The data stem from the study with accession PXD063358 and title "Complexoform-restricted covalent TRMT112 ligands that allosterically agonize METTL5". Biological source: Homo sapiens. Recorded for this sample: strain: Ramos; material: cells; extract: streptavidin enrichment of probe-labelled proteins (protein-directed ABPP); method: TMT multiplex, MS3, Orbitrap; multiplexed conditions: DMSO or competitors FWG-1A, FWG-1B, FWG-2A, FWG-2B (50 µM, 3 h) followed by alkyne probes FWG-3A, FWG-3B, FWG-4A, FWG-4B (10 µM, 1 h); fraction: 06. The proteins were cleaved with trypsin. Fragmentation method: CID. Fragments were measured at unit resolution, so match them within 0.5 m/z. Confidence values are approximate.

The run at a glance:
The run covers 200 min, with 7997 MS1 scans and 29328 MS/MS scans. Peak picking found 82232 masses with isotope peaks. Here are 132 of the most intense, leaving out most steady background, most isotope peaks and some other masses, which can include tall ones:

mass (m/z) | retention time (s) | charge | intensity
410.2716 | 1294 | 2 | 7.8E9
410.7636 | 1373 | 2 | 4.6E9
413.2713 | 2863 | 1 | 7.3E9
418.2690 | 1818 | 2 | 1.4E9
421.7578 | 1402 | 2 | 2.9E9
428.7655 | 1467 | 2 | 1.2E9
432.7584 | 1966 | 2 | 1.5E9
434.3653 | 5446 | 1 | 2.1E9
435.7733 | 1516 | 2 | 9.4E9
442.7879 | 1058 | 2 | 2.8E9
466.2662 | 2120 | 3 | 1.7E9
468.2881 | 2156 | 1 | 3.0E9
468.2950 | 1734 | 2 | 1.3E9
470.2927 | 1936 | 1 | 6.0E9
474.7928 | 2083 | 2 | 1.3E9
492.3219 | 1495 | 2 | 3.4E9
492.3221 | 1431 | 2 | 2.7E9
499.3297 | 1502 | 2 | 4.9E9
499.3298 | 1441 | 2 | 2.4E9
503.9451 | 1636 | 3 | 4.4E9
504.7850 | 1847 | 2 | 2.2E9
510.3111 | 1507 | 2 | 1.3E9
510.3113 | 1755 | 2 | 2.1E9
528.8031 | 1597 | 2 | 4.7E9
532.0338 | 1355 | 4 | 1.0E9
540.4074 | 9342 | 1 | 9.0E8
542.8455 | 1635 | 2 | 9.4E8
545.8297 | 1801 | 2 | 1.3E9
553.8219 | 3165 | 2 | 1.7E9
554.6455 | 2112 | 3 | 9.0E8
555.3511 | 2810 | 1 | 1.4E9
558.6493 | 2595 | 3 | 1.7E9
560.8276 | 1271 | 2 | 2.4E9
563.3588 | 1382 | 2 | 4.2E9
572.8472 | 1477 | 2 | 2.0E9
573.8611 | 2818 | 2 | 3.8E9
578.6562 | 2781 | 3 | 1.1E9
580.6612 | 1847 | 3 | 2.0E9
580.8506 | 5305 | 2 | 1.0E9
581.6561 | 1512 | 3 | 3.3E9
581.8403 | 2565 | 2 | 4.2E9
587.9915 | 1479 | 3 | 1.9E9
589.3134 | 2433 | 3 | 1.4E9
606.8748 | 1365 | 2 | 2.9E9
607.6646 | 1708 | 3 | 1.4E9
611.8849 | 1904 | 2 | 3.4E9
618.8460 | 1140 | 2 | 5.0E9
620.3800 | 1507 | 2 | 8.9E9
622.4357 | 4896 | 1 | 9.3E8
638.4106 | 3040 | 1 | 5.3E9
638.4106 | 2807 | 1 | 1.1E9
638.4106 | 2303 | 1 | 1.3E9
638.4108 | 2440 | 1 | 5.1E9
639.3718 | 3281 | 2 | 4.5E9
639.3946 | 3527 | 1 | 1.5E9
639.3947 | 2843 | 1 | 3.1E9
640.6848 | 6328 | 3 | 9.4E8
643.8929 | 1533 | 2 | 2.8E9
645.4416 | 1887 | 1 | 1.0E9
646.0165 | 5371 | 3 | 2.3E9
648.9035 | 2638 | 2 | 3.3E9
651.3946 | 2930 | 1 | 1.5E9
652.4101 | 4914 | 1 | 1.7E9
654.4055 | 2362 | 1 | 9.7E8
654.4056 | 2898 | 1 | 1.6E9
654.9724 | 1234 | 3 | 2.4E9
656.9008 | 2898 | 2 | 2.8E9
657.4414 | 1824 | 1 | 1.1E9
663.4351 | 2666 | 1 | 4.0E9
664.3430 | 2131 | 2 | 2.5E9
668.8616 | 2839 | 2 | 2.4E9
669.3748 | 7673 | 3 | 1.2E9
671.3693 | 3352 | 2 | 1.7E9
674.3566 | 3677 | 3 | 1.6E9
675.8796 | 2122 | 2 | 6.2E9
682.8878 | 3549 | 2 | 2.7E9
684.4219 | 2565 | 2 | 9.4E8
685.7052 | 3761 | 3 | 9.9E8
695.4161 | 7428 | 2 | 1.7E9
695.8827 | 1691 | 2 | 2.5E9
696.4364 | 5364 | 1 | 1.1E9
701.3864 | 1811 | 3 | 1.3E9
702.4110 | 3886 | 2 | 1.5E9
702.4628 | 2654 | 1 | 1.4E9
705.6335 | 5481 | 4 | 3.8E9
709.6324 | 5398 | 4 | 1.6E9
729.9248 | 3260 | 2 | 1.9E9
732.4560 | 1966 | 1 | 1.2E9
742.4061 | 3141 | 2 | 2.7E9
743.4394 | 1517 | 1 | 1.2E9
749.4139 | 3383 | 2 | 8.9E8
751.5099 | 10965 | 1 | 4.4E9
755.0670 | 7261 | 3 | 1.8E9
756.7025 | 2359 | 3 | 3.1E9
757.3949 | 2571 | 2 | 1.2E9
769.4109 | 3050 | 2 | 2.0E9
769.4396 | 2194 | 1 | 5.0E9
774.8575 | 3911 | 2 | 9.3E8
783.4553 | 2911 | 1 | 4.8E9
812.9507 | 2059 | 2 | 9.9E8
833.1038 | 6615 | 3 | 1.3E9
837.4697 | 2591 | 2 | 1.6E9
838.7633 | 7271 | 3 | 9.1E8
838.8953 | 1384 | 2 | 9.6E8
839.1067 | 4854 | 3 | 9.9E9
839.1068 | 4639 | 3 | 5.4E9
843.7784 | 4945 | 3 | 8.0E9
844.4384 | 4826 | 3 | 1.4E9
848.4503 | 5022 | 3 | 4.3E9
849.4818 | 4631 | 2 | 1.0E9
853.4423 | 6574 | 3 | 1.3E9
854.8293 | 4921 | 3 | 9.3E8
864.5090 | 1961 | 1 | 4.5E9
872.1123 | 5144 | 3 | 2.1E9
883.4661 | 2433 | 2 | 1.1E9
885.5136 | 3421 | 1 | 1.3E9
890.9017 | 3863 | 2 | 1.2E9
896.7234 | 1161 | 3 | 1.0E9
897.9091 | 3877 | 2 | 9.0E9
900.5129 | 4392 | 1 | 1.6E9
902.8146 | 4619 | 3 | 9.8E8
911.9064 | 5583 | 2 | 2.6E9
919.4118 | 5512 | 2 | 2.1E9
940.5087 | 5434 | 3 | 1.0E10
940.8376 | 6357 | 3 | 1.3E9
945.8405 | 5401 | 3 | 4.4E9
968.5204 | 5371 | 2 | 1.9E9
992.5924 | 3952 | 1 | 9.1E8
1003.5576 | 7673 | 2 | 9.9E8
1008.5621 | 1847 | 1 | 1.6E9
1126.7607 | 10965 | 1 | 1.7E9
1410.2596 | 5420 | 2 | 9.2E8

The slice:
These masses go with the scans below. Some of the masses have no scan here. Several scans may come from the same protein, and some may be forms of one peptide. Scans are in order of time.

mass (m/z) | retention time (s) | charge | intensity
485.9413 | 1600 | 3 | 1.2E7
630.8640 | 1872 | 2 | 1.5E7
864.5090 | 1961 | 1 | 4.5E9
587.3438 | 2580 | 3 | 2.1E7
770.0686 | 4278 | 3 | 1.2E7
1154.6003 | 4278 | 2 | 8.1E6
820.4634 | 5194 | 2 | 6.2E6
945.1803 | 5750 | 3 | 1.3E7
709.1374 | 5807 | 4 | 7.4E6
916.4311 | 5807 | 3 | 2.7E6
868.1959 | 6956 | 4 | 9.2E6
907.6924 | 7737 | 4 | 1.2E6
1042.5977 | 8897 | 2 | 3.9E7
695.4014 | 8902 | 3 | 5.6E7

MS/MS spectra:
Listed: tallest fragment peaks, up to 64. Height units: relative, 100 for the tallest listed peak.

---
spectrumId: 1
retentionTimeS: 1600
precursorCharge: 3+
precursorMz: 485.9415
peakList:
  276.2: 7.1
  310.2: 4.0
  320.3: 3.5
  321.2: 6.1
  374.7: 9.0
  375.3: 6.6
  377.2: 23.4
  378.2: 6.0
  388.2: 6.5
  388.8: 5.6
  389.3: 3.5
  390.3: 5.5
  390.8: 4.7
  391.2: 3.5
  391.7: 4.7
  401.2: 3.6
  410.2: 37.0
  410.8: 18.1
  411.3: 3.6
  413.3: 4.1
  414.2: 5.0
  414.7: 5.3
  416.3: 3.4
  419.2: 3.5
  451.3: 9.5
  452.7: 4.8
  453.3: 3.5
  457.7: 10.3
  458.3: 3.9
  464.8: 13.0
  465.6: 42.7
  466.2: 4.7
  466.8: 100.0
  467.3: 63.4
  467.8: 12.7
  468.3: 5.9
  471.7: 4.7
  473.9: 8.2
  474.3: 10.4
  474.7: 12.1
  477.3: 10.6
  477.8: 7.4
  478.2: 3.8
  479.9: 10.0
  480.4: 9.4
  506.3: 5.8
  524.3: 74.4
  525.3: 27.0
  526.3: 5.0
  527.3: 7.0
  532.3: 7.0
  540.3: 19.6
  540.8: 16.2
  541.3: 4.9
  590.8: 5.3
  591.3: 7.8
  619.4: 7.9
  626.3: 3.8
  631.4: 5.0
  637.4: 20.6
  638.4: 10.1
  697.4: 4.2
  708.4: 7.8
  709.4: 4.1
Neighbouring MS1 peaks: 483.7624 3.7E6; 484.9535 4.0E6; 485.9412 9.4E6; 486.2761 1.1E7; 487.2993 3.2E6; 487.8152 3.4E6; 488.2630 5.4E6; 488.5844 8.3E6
Proposed sequence: K[TMTpro]GEEALFTTR
ID confidence: 80%
Competing matches: [TMTpro]-KGEEALFTTR (prob. 10%)
From: Translocation protein SEC62 (SEC62, Q99442)
Peak assignments (best match):
b6^2 466.8
y4 524.3
b5^2 410.2
y4 iso1 525.3
y3 377.2
y5 637.4
b7^2 540.3
b6-H2O^2 457.7
y5 iso1 638.4
prec-H2O^3 479.9
b4^2 374.7
b3 619.4
y6 708.4
y2 276.2
y3 iso1 378.2
y4-H2O 506.3
y6 iso1 709.4

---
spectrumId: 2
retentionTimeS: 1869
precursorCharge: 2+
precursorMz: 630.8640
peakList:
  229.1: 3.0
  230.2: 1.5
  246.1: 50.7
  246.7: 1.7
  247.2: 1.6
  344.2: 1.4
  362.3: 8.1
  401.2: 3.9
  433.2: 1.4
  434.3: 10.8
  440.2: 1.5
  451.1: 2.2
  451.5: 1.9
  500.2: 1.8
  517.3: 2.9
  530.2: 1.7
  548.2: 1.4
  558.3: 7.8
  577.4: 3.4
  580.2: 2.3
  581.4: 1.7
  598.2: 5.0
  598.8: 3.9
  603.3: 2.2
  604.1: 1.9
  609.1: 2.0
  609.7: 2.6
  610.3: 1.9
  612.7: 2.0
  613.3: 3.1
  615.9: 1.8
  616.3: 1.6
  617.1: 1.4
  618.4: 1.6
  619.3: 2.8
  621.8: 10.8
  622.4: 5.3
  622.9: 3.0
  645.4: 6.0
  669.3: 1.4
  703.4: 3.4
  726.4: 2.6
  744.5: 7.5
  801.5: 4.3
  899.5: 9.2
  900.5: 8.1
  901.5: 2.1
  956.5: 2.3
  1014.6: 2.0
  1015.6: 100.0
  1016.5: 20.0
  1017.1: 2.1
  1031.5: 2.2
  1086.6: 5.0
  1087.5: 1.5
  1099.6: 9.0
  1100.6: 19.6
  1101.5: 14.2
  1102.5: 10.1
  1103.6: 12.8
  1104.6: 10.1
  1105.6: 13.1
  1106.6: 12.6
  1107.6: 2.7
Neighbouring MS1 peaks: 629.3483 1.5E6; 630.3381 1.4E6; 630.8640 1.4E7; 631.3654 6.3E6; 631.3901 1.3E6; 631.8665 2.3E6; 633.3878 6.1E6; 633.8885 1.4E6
Proposed sequence: [TMTpro]-GPVSVGVDAR
ID confidence: 99%
From: Cathepsin S (CTSS, P25774)
Peak assignments:
b8 1015.6
y2 246.1
b8 iso1 1016.5
prec-H2O^2 621.8
y9 899.5
b1 362.3
b3 558.3
b5 744.5
b4 645.4
b9 1086.6
b6 801.5
y7 703.4
y2-NH3 229.1
y5 517.3
b5-H2O 726.4
b9 iso1 1087.5

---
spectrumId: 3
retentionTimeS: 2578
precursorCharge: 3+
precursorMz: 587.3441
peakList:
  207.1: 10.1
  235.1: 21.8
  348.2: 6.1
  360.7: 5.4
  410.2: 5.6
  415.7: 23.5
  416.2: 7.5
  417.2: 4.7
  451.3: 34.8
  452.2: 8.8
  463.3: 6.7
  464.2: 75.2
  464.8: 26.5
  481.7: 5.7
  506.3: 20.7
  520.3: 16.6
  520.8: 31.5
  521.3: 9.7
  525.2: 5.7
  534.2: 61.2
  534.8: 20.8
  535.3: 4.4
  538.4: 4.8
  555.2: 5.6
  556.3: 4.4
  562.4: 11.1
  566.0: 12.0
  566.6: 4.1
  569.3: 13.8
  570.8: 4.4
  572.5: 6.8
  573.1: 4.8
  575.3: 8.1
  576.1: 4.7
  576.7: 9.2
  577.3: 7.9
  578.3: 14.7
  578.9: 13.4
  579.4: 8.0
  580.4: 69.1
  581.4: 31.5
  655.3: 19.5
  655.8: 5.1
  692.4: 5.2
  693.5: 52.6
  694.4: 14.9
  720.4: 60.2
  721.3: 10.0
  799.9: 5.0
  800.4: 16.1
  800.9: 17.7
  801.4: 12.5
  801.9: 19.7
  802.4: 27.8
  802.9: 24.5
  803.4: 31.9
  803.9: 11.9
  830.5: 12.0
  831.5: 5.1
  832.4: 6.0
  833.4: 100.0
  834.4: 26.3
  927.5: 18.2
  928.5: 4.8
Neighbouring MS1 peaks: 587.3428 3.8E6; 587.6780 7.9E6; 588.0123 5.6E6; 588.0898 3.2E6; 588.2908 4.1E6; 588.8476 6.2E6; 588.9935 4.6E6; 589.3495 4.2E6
Proposed sequence: [TMTpro]-SAQELPHIEK[TMTpro]
ID confidence: 99%
From: Nuclear factor of activated T-cells, cytoplasmic 3 (NFATC3, Q12968)
Peak assignments:
b5 833.4
y5^2 464.2
y2 580.4
b7^2 534.2
b4 720.4
y3 693.5
y1 451.3
y6^2 520.8
y2 iso1 581.4
b5 iso1 834.4
y4^2 415.7
b9^2 655.3
y5 927.5
y3 iso1 694.4
y4 830.5
y2-H2O 562.4
b4 iso1 721.3
y1 iso1 452.2
b2 463.3
b7-H2O^2 525.2
a4 692.4
y4 iso1 831.5
y5 iso1 928.5

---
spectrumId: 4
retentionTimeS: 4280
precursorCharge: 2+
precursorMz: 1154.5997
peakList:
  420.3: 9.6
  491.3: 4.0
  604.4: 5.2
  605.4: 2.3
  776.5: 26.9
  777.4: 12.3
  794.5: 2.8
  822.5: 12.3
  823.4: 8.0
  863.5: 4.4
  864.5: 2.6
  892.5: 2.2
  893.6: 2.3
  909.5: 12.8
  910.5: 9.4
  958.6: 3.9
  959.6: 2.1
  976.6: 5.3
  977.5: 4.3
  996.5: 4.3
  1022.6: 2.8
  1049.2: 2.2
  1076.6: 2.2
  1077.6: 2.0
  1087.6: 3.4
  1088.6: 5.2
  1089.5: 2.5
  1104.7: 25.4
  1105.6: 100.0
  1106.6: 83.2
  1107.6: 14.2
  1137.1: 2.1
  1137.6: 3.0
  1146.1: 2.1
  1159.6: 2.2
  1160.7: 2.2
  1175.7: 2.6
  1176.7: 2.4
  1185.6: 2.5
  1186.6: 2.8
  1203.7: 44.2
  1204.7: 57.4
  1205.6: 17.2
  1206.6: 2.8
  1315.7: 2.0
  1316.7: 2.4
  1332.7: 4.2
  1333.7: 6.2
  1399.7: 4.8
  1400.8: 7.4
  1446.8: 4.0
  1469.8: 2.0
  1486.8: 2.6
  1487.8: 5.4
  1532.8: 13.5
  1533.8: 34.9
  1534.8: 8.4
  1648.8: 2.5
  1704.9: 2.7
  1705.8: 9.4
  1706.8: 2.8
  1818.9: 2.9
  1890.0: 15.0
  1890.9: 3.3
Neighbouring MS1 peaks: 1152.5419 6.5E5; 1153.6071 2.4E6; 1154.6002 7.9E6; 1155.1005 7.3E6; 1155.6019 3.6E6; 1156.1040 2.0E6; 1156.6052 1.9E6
Proposed sequence: [TMTpro]-DALGDSLQVPVSPSSTTSSR
ID confidence: 99%
From: PALM2-AKAP2 fusion protein (PALM2AKAP2, Q9Y2D5)
Peak assignments:
y11 1105.6
y11 iso1 1106.6
y12 1204.7
b9 1203.7
b5 776.5
b8 1104.7
y12 iso1 1205.6
y15 1532.8
y9 909.5
b5 iso1 777.4
y8 822.5
b1 420.3
y9 iso1 910.5
y8 iso1 823.4
b7 976.6
y11-NH3 1088.6
b3 604.4
b11 1399.7
b6 863.5
y13 1332.7
b2 491.3
b7-H2O 958.6
y17 1704.9
a9 1175.7
b6 iso1 864.5
b12 1486.8
b9-H2O 1185.6
y11-NH3 iso1 1089.5
b3 iso1 605.4
y9-NH3 892.5
a8 1076.6
b7-H2O iso1 959.6
b12-NH3 1469.8
y13-NH3 1315.7

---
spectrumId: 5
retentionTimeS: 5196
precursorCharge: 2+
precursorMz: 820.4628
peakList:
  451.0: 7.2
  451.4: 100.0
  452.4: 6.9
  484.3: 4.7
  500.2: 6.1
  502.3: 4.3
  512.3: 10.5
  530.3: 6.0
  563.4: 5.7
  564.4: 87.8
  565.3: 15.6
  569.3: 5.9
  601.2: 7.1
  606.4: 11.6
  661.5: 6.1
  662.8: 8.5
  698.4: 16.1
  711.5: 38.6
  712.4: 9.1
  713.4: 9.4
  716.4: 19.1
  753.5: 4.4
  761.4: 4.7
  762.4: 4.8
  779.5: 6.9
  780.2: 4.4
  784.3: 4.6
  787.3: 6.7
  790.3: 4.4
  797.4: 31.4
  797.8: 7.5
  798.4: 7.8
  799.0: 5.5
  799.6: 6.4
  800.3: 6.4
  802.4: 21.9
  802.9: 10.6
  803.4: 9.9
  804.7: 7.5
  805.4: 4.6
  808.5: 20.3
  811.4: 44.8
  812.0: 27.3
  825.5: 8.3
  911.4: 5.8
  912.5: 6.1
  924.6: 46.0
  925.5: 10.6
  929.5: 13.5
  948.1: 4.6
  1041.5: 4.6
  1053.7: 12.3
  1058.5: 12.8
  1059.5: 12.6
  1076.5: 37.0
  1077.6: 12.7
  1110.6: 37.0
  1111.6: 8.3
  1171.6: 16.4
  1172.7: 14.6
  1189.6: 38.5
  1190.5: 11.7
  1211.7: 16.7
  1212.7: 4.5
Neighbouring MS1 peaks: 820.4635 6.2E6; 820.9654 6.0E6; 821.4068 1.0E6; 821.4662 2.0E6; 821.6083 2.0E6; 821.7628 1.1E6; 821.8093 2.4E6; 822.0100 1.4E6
Proposed sequence: VDTLTGEVNFLK[TMTpro]
ID confidence: 99%
From: Keratin, type II cytoskeletal 1b (KRT77, Q7Z794) (or a close relative), a common contaminant
Peak assignments:
y1 451.4
y2 564.4
y5 924.6
prec-H2O^2 811.4
y3 711.5
b11 1189.6
b10 1076.5
y7 1110.6
b8-H2O 797.4
y4-NH3 808.5
b7 716.4
y8 1211.7
b11-H2O 1171.6
b7-H2O 698.4
y2 iso1 565.3
b11-H2O iso1 1172.7
b9 929.5
b10-H2O 1058.5
b10 iso1 1077.6
y6 1053.7
b11 iso1 1190.5
y8^2 606.4
y5 iso1 925.5
b5-H2O 512.3
y10^2 713.4
y3 iso1 712.4
y7 iso1 1111.6
y4 825.5
y1 iso1 452.4
b9-NH3 912.5
b5 530.3
b6-H2O 569.3
b9-H2O 911.4
y8 iso1 1212.7
a5 502.3

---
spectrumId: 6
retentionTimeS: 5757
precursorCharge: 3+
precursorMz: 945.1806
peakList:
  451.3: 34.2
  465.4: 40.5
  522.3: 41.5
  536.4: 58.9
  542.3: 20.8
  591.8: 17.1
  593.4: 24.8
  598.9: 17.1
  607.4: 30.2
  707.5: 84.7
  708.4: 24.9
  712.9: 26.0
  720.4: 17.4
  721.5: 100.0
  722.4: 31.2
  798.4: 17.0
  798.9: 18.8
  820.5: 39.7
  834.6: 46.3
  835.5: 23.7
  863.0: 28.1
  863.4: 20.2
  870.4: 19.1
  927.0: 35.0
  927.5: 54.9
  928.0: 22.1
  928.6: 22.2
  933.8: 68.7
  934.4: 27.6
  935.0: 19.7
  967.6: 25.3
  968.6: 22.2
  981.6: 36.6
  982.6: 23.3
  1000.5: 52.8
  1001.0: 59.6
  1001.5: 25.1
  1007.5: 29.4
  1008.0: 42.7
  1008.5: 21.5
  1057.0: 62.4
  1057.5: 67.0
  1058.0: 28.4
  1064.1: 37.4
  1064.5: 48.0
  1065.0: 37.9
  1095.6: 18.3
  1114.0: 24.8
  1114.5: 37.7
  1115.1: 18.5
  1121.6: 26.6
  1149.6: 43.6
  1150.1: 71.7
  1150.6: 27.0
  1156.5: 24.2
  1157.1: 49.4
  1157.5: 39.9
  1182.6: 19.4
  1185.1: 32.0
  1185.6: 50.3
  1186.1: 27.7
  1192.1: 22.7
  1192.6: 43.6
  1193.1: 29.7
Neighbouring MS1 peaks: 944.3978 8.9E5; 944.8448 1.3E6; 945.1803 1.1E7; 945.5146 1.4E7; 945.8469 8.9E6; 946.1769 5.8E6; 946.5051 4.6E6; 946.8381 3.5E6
Proposed sequence: [TMTpro]-LGEHNIEVLEGNEQFINAAK[TMTpro]
ID confidence: 90%
From: Serine protease 1 (PRSS1, P07477) (or a close relative)
Peak assignments:
y4 707.5
b18^2 1157.1
b16^2 1064.5
b19^2 1192.6
y2 522.3
y5 820.5
y1 451.3
b15^2 1007.5
b14^2 934.4
b17^2 1121.6
y6 967.6
y4 iso1 708.4
y3 593.4
b13^2 870.4
y7 1095.6
b8^2 598.9

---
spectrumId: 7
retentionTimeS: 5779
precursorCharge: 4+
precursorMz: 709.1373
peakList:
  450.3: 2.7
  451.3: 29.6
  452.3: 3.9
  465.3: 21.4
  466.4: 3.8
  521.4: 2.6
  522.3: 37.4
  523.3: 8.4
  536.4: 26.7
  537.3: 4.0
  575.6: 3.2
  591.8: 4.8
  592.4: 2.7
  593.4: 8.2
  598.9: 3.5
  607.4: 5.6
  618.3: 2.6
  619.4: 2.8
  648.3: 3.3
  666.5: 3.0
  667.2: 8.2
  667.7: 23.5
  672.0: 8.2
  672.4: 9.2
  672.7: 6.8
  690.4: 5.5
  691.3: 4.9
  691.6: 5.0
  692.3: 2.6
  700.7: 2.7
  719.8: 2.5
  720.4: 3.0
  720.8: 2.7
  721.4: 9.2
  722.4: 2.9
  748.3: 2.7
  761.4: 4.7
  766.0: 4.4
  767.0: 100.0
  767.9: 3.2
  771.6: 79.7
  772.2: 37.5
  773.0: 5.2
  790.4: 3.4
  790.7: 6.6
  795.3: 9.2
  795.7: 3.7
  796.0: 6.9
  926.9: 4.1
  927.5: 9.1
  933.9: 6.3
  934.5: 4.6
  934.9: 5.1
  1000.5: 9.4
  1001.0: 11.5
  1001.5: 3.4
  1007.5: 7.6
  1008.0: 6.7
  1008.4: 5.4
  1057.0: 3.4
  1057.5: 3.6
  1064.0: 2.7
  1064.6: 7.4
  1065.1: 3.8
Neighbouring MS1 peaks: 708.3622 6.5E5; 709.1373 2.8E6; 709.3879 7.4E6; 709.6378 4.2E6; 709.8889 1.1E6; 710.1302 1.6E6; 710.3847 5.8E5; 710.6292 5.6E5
Same neutral mass as scan 6, at another charge and at about the same time. The peaks in common include that scan's y1, y2 and y3.
Proposed sequence: [TMTpro]-LGEHNIEVLEGNEQFINAAK[TMTpro]
ID confidence: 90%
From: Serine protease 1 (PRSS1, P07477) (or a close relative)
Peak assignments:
y2 522.3
y1 451.3
y2 iso1 523.3
y3 593.4
y1 iso1 452.3

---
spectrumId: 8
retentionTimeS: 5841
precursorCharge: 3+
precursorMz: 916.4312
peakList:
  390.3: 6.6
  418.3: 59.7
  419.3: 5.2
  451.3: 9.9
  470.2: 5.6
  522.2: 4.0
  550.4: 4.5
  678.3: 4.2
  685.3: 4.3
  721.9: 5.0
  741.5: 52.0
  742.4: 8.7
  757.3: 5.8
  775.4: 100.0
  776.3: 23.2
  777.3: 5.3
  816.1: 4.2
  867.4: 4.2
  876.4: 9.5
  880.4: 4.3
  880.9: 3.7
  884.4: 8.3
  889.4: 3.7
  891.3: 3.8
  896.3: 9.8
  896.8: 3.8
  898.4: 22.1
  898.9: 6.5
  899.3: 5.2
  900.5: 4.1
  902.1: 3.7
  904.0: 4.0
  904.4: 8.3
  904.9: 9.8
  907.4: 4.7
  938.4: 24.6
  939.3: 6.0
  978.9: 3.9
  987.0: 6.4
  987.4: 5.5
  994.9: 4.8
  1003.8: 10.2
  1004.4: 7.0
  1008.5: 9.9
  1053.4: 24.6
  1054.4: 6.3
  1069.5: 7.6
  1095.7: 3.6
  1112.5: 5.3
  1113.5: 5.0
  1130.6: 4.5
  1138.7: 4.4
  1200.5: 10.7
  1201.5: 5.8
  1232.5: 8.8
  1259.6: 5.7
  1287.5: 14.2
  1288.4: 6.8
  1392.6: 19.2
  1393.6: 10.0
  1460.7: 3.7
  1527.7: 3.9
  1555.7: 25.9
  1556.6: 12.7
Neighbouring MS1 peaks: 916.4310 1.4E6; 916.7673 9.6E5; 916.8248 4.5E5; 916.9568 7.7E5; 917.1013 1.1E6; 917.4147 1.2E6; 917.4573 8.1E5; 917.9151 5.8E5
Proposed sequence: [TMTpro]-LPPEPGLSDSYSFDYPSDM[Oxidation]GPR
ID confidence: 90%
From: Isoform 2 of Ribonucleoprotein PTB-binding 1 (RAVER1, Q8IY67-2)
Peak assignments:
y7 775.4
b1 418.3
b4 741.5
y8 938.4
y9 1053.4
y7 iso1 776.3
y11 1287.5
y10 1200.5
y18^2 1003.8
b14-H2O^2 896.3
b4 iso1 742.4
y11 iso1 1288.4
a1 390.3
b15^2 987.0
y9 iso1 1054.4
y8 iso1 939.3
y7-H2O 757.3
y10 iso1 1201.5
b1 iso1 419.3
b11-H2O^2 721.9
y18-H2O^2 994.9
y6 678.3
b11 1460.7
b8 1095.7

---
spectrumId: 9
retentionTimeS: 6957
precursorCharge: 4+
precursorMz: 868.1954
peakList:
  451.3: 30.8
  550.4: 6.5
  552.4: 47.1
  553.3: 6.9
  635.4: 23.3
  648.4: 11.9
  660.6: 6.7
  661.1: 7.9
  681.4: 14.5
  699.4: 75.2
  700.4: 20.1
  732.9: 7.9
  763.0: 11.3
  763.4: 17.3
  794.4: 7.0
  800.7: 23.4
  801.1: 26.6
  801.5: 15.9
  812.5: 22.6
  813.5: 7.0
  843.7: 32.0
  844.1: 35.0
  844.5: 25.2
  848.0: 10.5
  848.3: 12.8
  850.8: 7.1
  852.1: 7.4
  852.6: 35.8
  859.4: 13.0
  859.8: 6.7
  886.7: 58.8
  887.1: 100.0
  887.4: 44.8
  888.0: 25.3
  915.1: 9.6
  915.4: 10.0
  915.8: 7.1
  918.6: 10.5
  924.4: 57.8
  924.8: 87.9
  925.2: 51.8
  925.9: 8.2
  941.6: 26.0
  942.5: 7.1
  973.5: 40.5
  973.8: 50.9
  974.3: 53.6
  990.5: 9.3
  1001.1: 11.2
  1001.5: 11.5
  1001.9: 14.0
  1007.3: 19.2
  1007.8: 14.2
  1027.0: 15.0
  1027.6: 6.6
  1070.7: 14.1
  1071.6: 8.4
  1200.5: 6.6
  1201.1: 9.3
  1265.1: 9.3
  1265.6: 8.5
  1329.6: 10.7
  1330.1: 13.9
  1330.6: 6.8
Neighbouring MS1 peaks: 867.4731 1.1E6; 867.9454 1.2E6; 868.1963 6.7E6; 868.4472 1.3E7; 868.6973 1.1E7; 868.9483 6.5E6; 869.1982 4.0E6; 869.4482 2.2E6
Proposed sequence: [TMTpro]-DIDFLK[TMTpro]EEEHDC[Carbamidomethyl]FLEEIM[Oxidation]TK[TMTpro]
ID confidence: 99%
From: Inosine-5'-monophosphate dehydrogenase 2 (IMPDH2, P12268)
Peak assignments:
b16^3 887.1
y3 699.4
b18^3 973.8
y2 552.4
b15^3 844.1
y1 451.3
b14^3 801.1
y5 941.6
y4 812.5
y3 iso1 700.4
b19^3 1007.3
y3-H2O 681.4
y6 or b12^2 1070.7
b3 648.4
y13^2 1001.1
b16^2 1329.6
b14^2 1201.1
b11^2 990.5
b15^2 1265.1
y5 iso1 942.5
y4 iso1 813.5
y2 iso1 553.3

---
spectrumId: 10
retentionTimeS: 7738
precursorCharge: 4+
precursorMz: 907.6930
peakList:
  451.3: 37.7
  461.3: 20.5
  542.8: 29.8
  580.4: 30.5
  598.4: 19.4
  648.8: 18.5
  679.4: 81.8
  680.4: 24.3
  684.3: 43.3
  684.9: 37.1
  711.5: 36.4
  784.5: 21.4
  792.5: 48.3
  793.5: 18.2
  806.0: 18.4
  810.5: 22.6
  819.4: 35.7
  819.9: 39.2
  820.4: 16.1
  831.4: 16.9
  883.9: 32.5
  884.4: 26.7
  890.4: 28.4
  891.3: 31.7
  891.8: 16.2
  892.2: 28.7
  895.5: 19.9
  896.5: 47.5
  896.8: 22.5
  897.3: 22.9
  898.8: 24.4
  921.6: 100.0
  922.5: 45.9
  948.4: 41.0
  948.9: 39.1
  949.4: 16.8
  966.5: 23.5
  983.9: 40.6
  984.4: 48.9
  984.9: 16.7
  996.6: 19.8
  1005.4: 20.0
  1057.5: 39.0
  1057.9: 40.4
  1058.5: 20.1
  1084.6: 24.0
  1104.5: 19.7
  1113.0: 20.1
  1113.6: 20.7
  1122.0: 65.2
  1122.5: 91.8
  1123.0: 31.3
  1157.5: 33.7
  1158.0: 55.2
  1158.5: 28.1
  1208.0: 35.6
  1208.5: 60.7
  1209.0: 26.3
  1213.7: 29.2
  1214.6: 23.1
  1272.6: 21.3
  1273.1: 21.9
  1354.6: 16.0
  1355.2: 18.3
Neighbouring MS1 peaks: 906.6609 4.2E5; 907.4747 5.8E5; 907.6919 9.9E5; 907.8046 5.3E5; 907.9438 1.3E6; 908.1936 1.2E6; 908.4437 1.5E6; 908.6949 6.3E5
Proposed sequence: [TMTpro]-GFAVLEYETAEM[Oxidation]AEEAQQQADGLSLGGSHLR
ID confidence: 90%
From: Isoform 2 of Ribonucleoprotein PTB-binding 1 (RAVER1, Q8IY67-2) (or a close relative)
Peak assignments:
b6 921.6
y21^2 1122.5
b4 679.4
y23^2 1208.5
y22^2 1158.0
y19^2 984.4
b5 792.5
b6 iso1 922.5
y18^2 948.4
y20^2 1057.9
y16^2 819.4
y17^2 883.9
b3 580.4
b8 1213.7
b4 iso1 680.4
b7 1084.6
b8 iso1 1214.6
y24^2 1273.1
y10 996.6
y23^3 806.0
b5 iso1 793.5
y25^2 1354.6

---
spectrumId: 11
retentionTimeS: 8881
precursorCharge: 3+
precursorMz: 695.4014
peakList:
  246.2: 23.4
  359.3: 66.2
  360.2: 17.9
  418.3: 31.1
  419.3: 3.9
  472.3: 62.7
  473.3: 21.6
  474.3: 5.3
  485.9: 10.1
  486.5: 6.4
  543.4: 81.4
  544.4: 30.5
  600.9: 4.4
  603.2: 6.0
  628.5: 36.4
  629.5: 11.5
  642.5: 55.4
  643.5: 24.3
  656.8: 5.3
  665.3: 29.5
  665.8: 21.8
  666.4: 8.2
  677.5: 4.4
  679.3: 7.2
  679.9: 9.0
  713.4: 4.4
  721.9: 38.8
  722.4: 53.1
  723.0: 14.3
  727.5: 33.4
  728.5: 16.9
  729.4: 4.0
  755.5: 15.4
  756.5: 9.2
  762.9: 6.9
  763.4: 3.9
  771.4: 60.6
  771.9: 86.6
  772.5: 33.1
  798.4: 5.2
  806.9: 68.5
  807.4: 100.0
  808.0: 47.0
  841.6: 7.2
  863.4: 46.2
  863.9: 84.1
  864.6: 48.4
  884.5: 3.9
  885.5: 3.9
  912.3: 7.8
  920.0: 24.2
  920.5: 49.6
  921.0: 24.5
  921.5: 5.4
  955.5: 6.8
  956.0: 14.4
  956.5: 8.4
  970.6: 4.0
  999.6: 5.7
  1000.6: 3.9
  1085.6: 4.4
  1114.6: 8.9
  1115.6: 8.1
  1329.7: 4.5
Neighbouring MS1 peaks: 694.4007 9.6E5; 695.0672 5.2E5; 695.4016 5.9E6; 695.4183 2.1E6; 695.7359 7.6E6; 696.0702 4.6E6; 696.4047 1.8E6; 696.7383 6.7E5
Proposed sequence: [TMTpro]-LPIVNEDDELVAIIAR
ID confidence: 99%
From: Inosine-5'-monophosphate dehydrogenase 2 (IMPDH2, P12268)
Peak assignments:
b12^2 807.4
b11^2 771.9
b13^2 863.9
y5 543.4
y3 359.3
y4 472.3
y6 642.5
b14^2 920.5
b10^2 721.9
b3 628.5
b4 727.5
b1 418.3
y5 iso1 544.4
b9^2 665.3
y6 iso1 643.5
y2 246.2
y4 iso1 473.3
y3 iso1 360.2
b4 iso1 728.5
y7 755.5
b15^2 956.0
b3 iso1 629.5
b6^2 485.9
y7 iso1 756.5
y10 1114.6
y12^2 679.3
b5 841.6
y9 999.6
b9 1329.7
b8^2 600.9
b7 1085.6
b6 970.6
b1 iso1 419.3
y8 884.5
y9 iso1 1000.6

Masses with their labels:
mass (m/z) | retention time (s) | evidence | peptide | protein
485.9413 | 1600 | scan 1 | K[TMTpro]GEEALFTTR (site uncertain) | SEC62
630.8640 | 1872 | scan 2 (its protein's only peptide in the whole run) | [TMTpro]-GPVSVGVDAR | CTSS (rests on one peptide)
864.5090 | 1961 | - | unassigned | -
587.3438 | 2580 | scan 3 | [TMTpro]-SAQELPHIEK[TMTpro] | NFATC3
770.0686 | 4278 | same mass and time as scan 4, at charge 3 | [TMTpro]-DALGDSLQVPVSPSSTTSSR | PALM2AKAP2
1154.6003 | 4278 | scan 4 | [TMTpro]-DALGDSLQVPVSPSSTTSSR | PALM2AKAP2
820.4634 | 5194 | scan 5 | VDTLTGEVNFLK[TMTpro] | KRT77 (or a close relative), a contaminant
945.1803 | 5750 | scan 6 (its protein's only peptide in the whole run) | [TMTpro]-LGEHNIEVLEGNEQFINAAK[TMTpro] | PRSS1 (or a close relative) (rests on one peptide)
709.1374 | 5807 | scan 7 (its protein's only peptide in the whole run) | [TMTpro]-LGEHNIEVLEGNEQFINAAK[TMTpro] | PRSS1 (or a close relative) (rests on one peptide)
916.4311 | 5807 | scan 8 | [TMTpro]-LPPEPGLSDSYSFDYPSDM[Oxidation]GPR | RAVER1
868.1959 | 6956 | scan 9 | [TMTpro]-DIDFLK[TMTpro]EEEHDC[Carbamidomethyl]FLEEIM[Oxidation]TK[TMTpro] | IMPDH2
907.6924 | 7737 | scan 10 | [TMTpro]-GFAVLEYETAEM[Oxidation]AEEAQQQADGLSLGGSHLR | RAVER1 (or a close relative)
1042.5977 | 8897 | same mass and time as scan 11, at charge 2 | [TMTpro]-LPIVNEDDELVAIIAR | IMPDH2
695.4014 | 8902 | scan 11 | [TMTpro]-LPIVNEDDELVAIIAR | IMPDH2

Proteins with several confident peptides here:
- Scans 8 and 10: 2 peptides of Isoform 2 of Ribonucleoprotein PTB-binding 1 (RAVER1, Q8IY67-2). These scans cover residues 263-293 and 574-595 of its 739 residues. 1 of the peptides could also come from a close relative.
- Scans 9 and 11: 2 peptides of Inosine-5'-monophosphate dehydrogenase 2 (IMPDH2, P12268). These scans cover residues 162-181 and 209-224 of its 514 residues.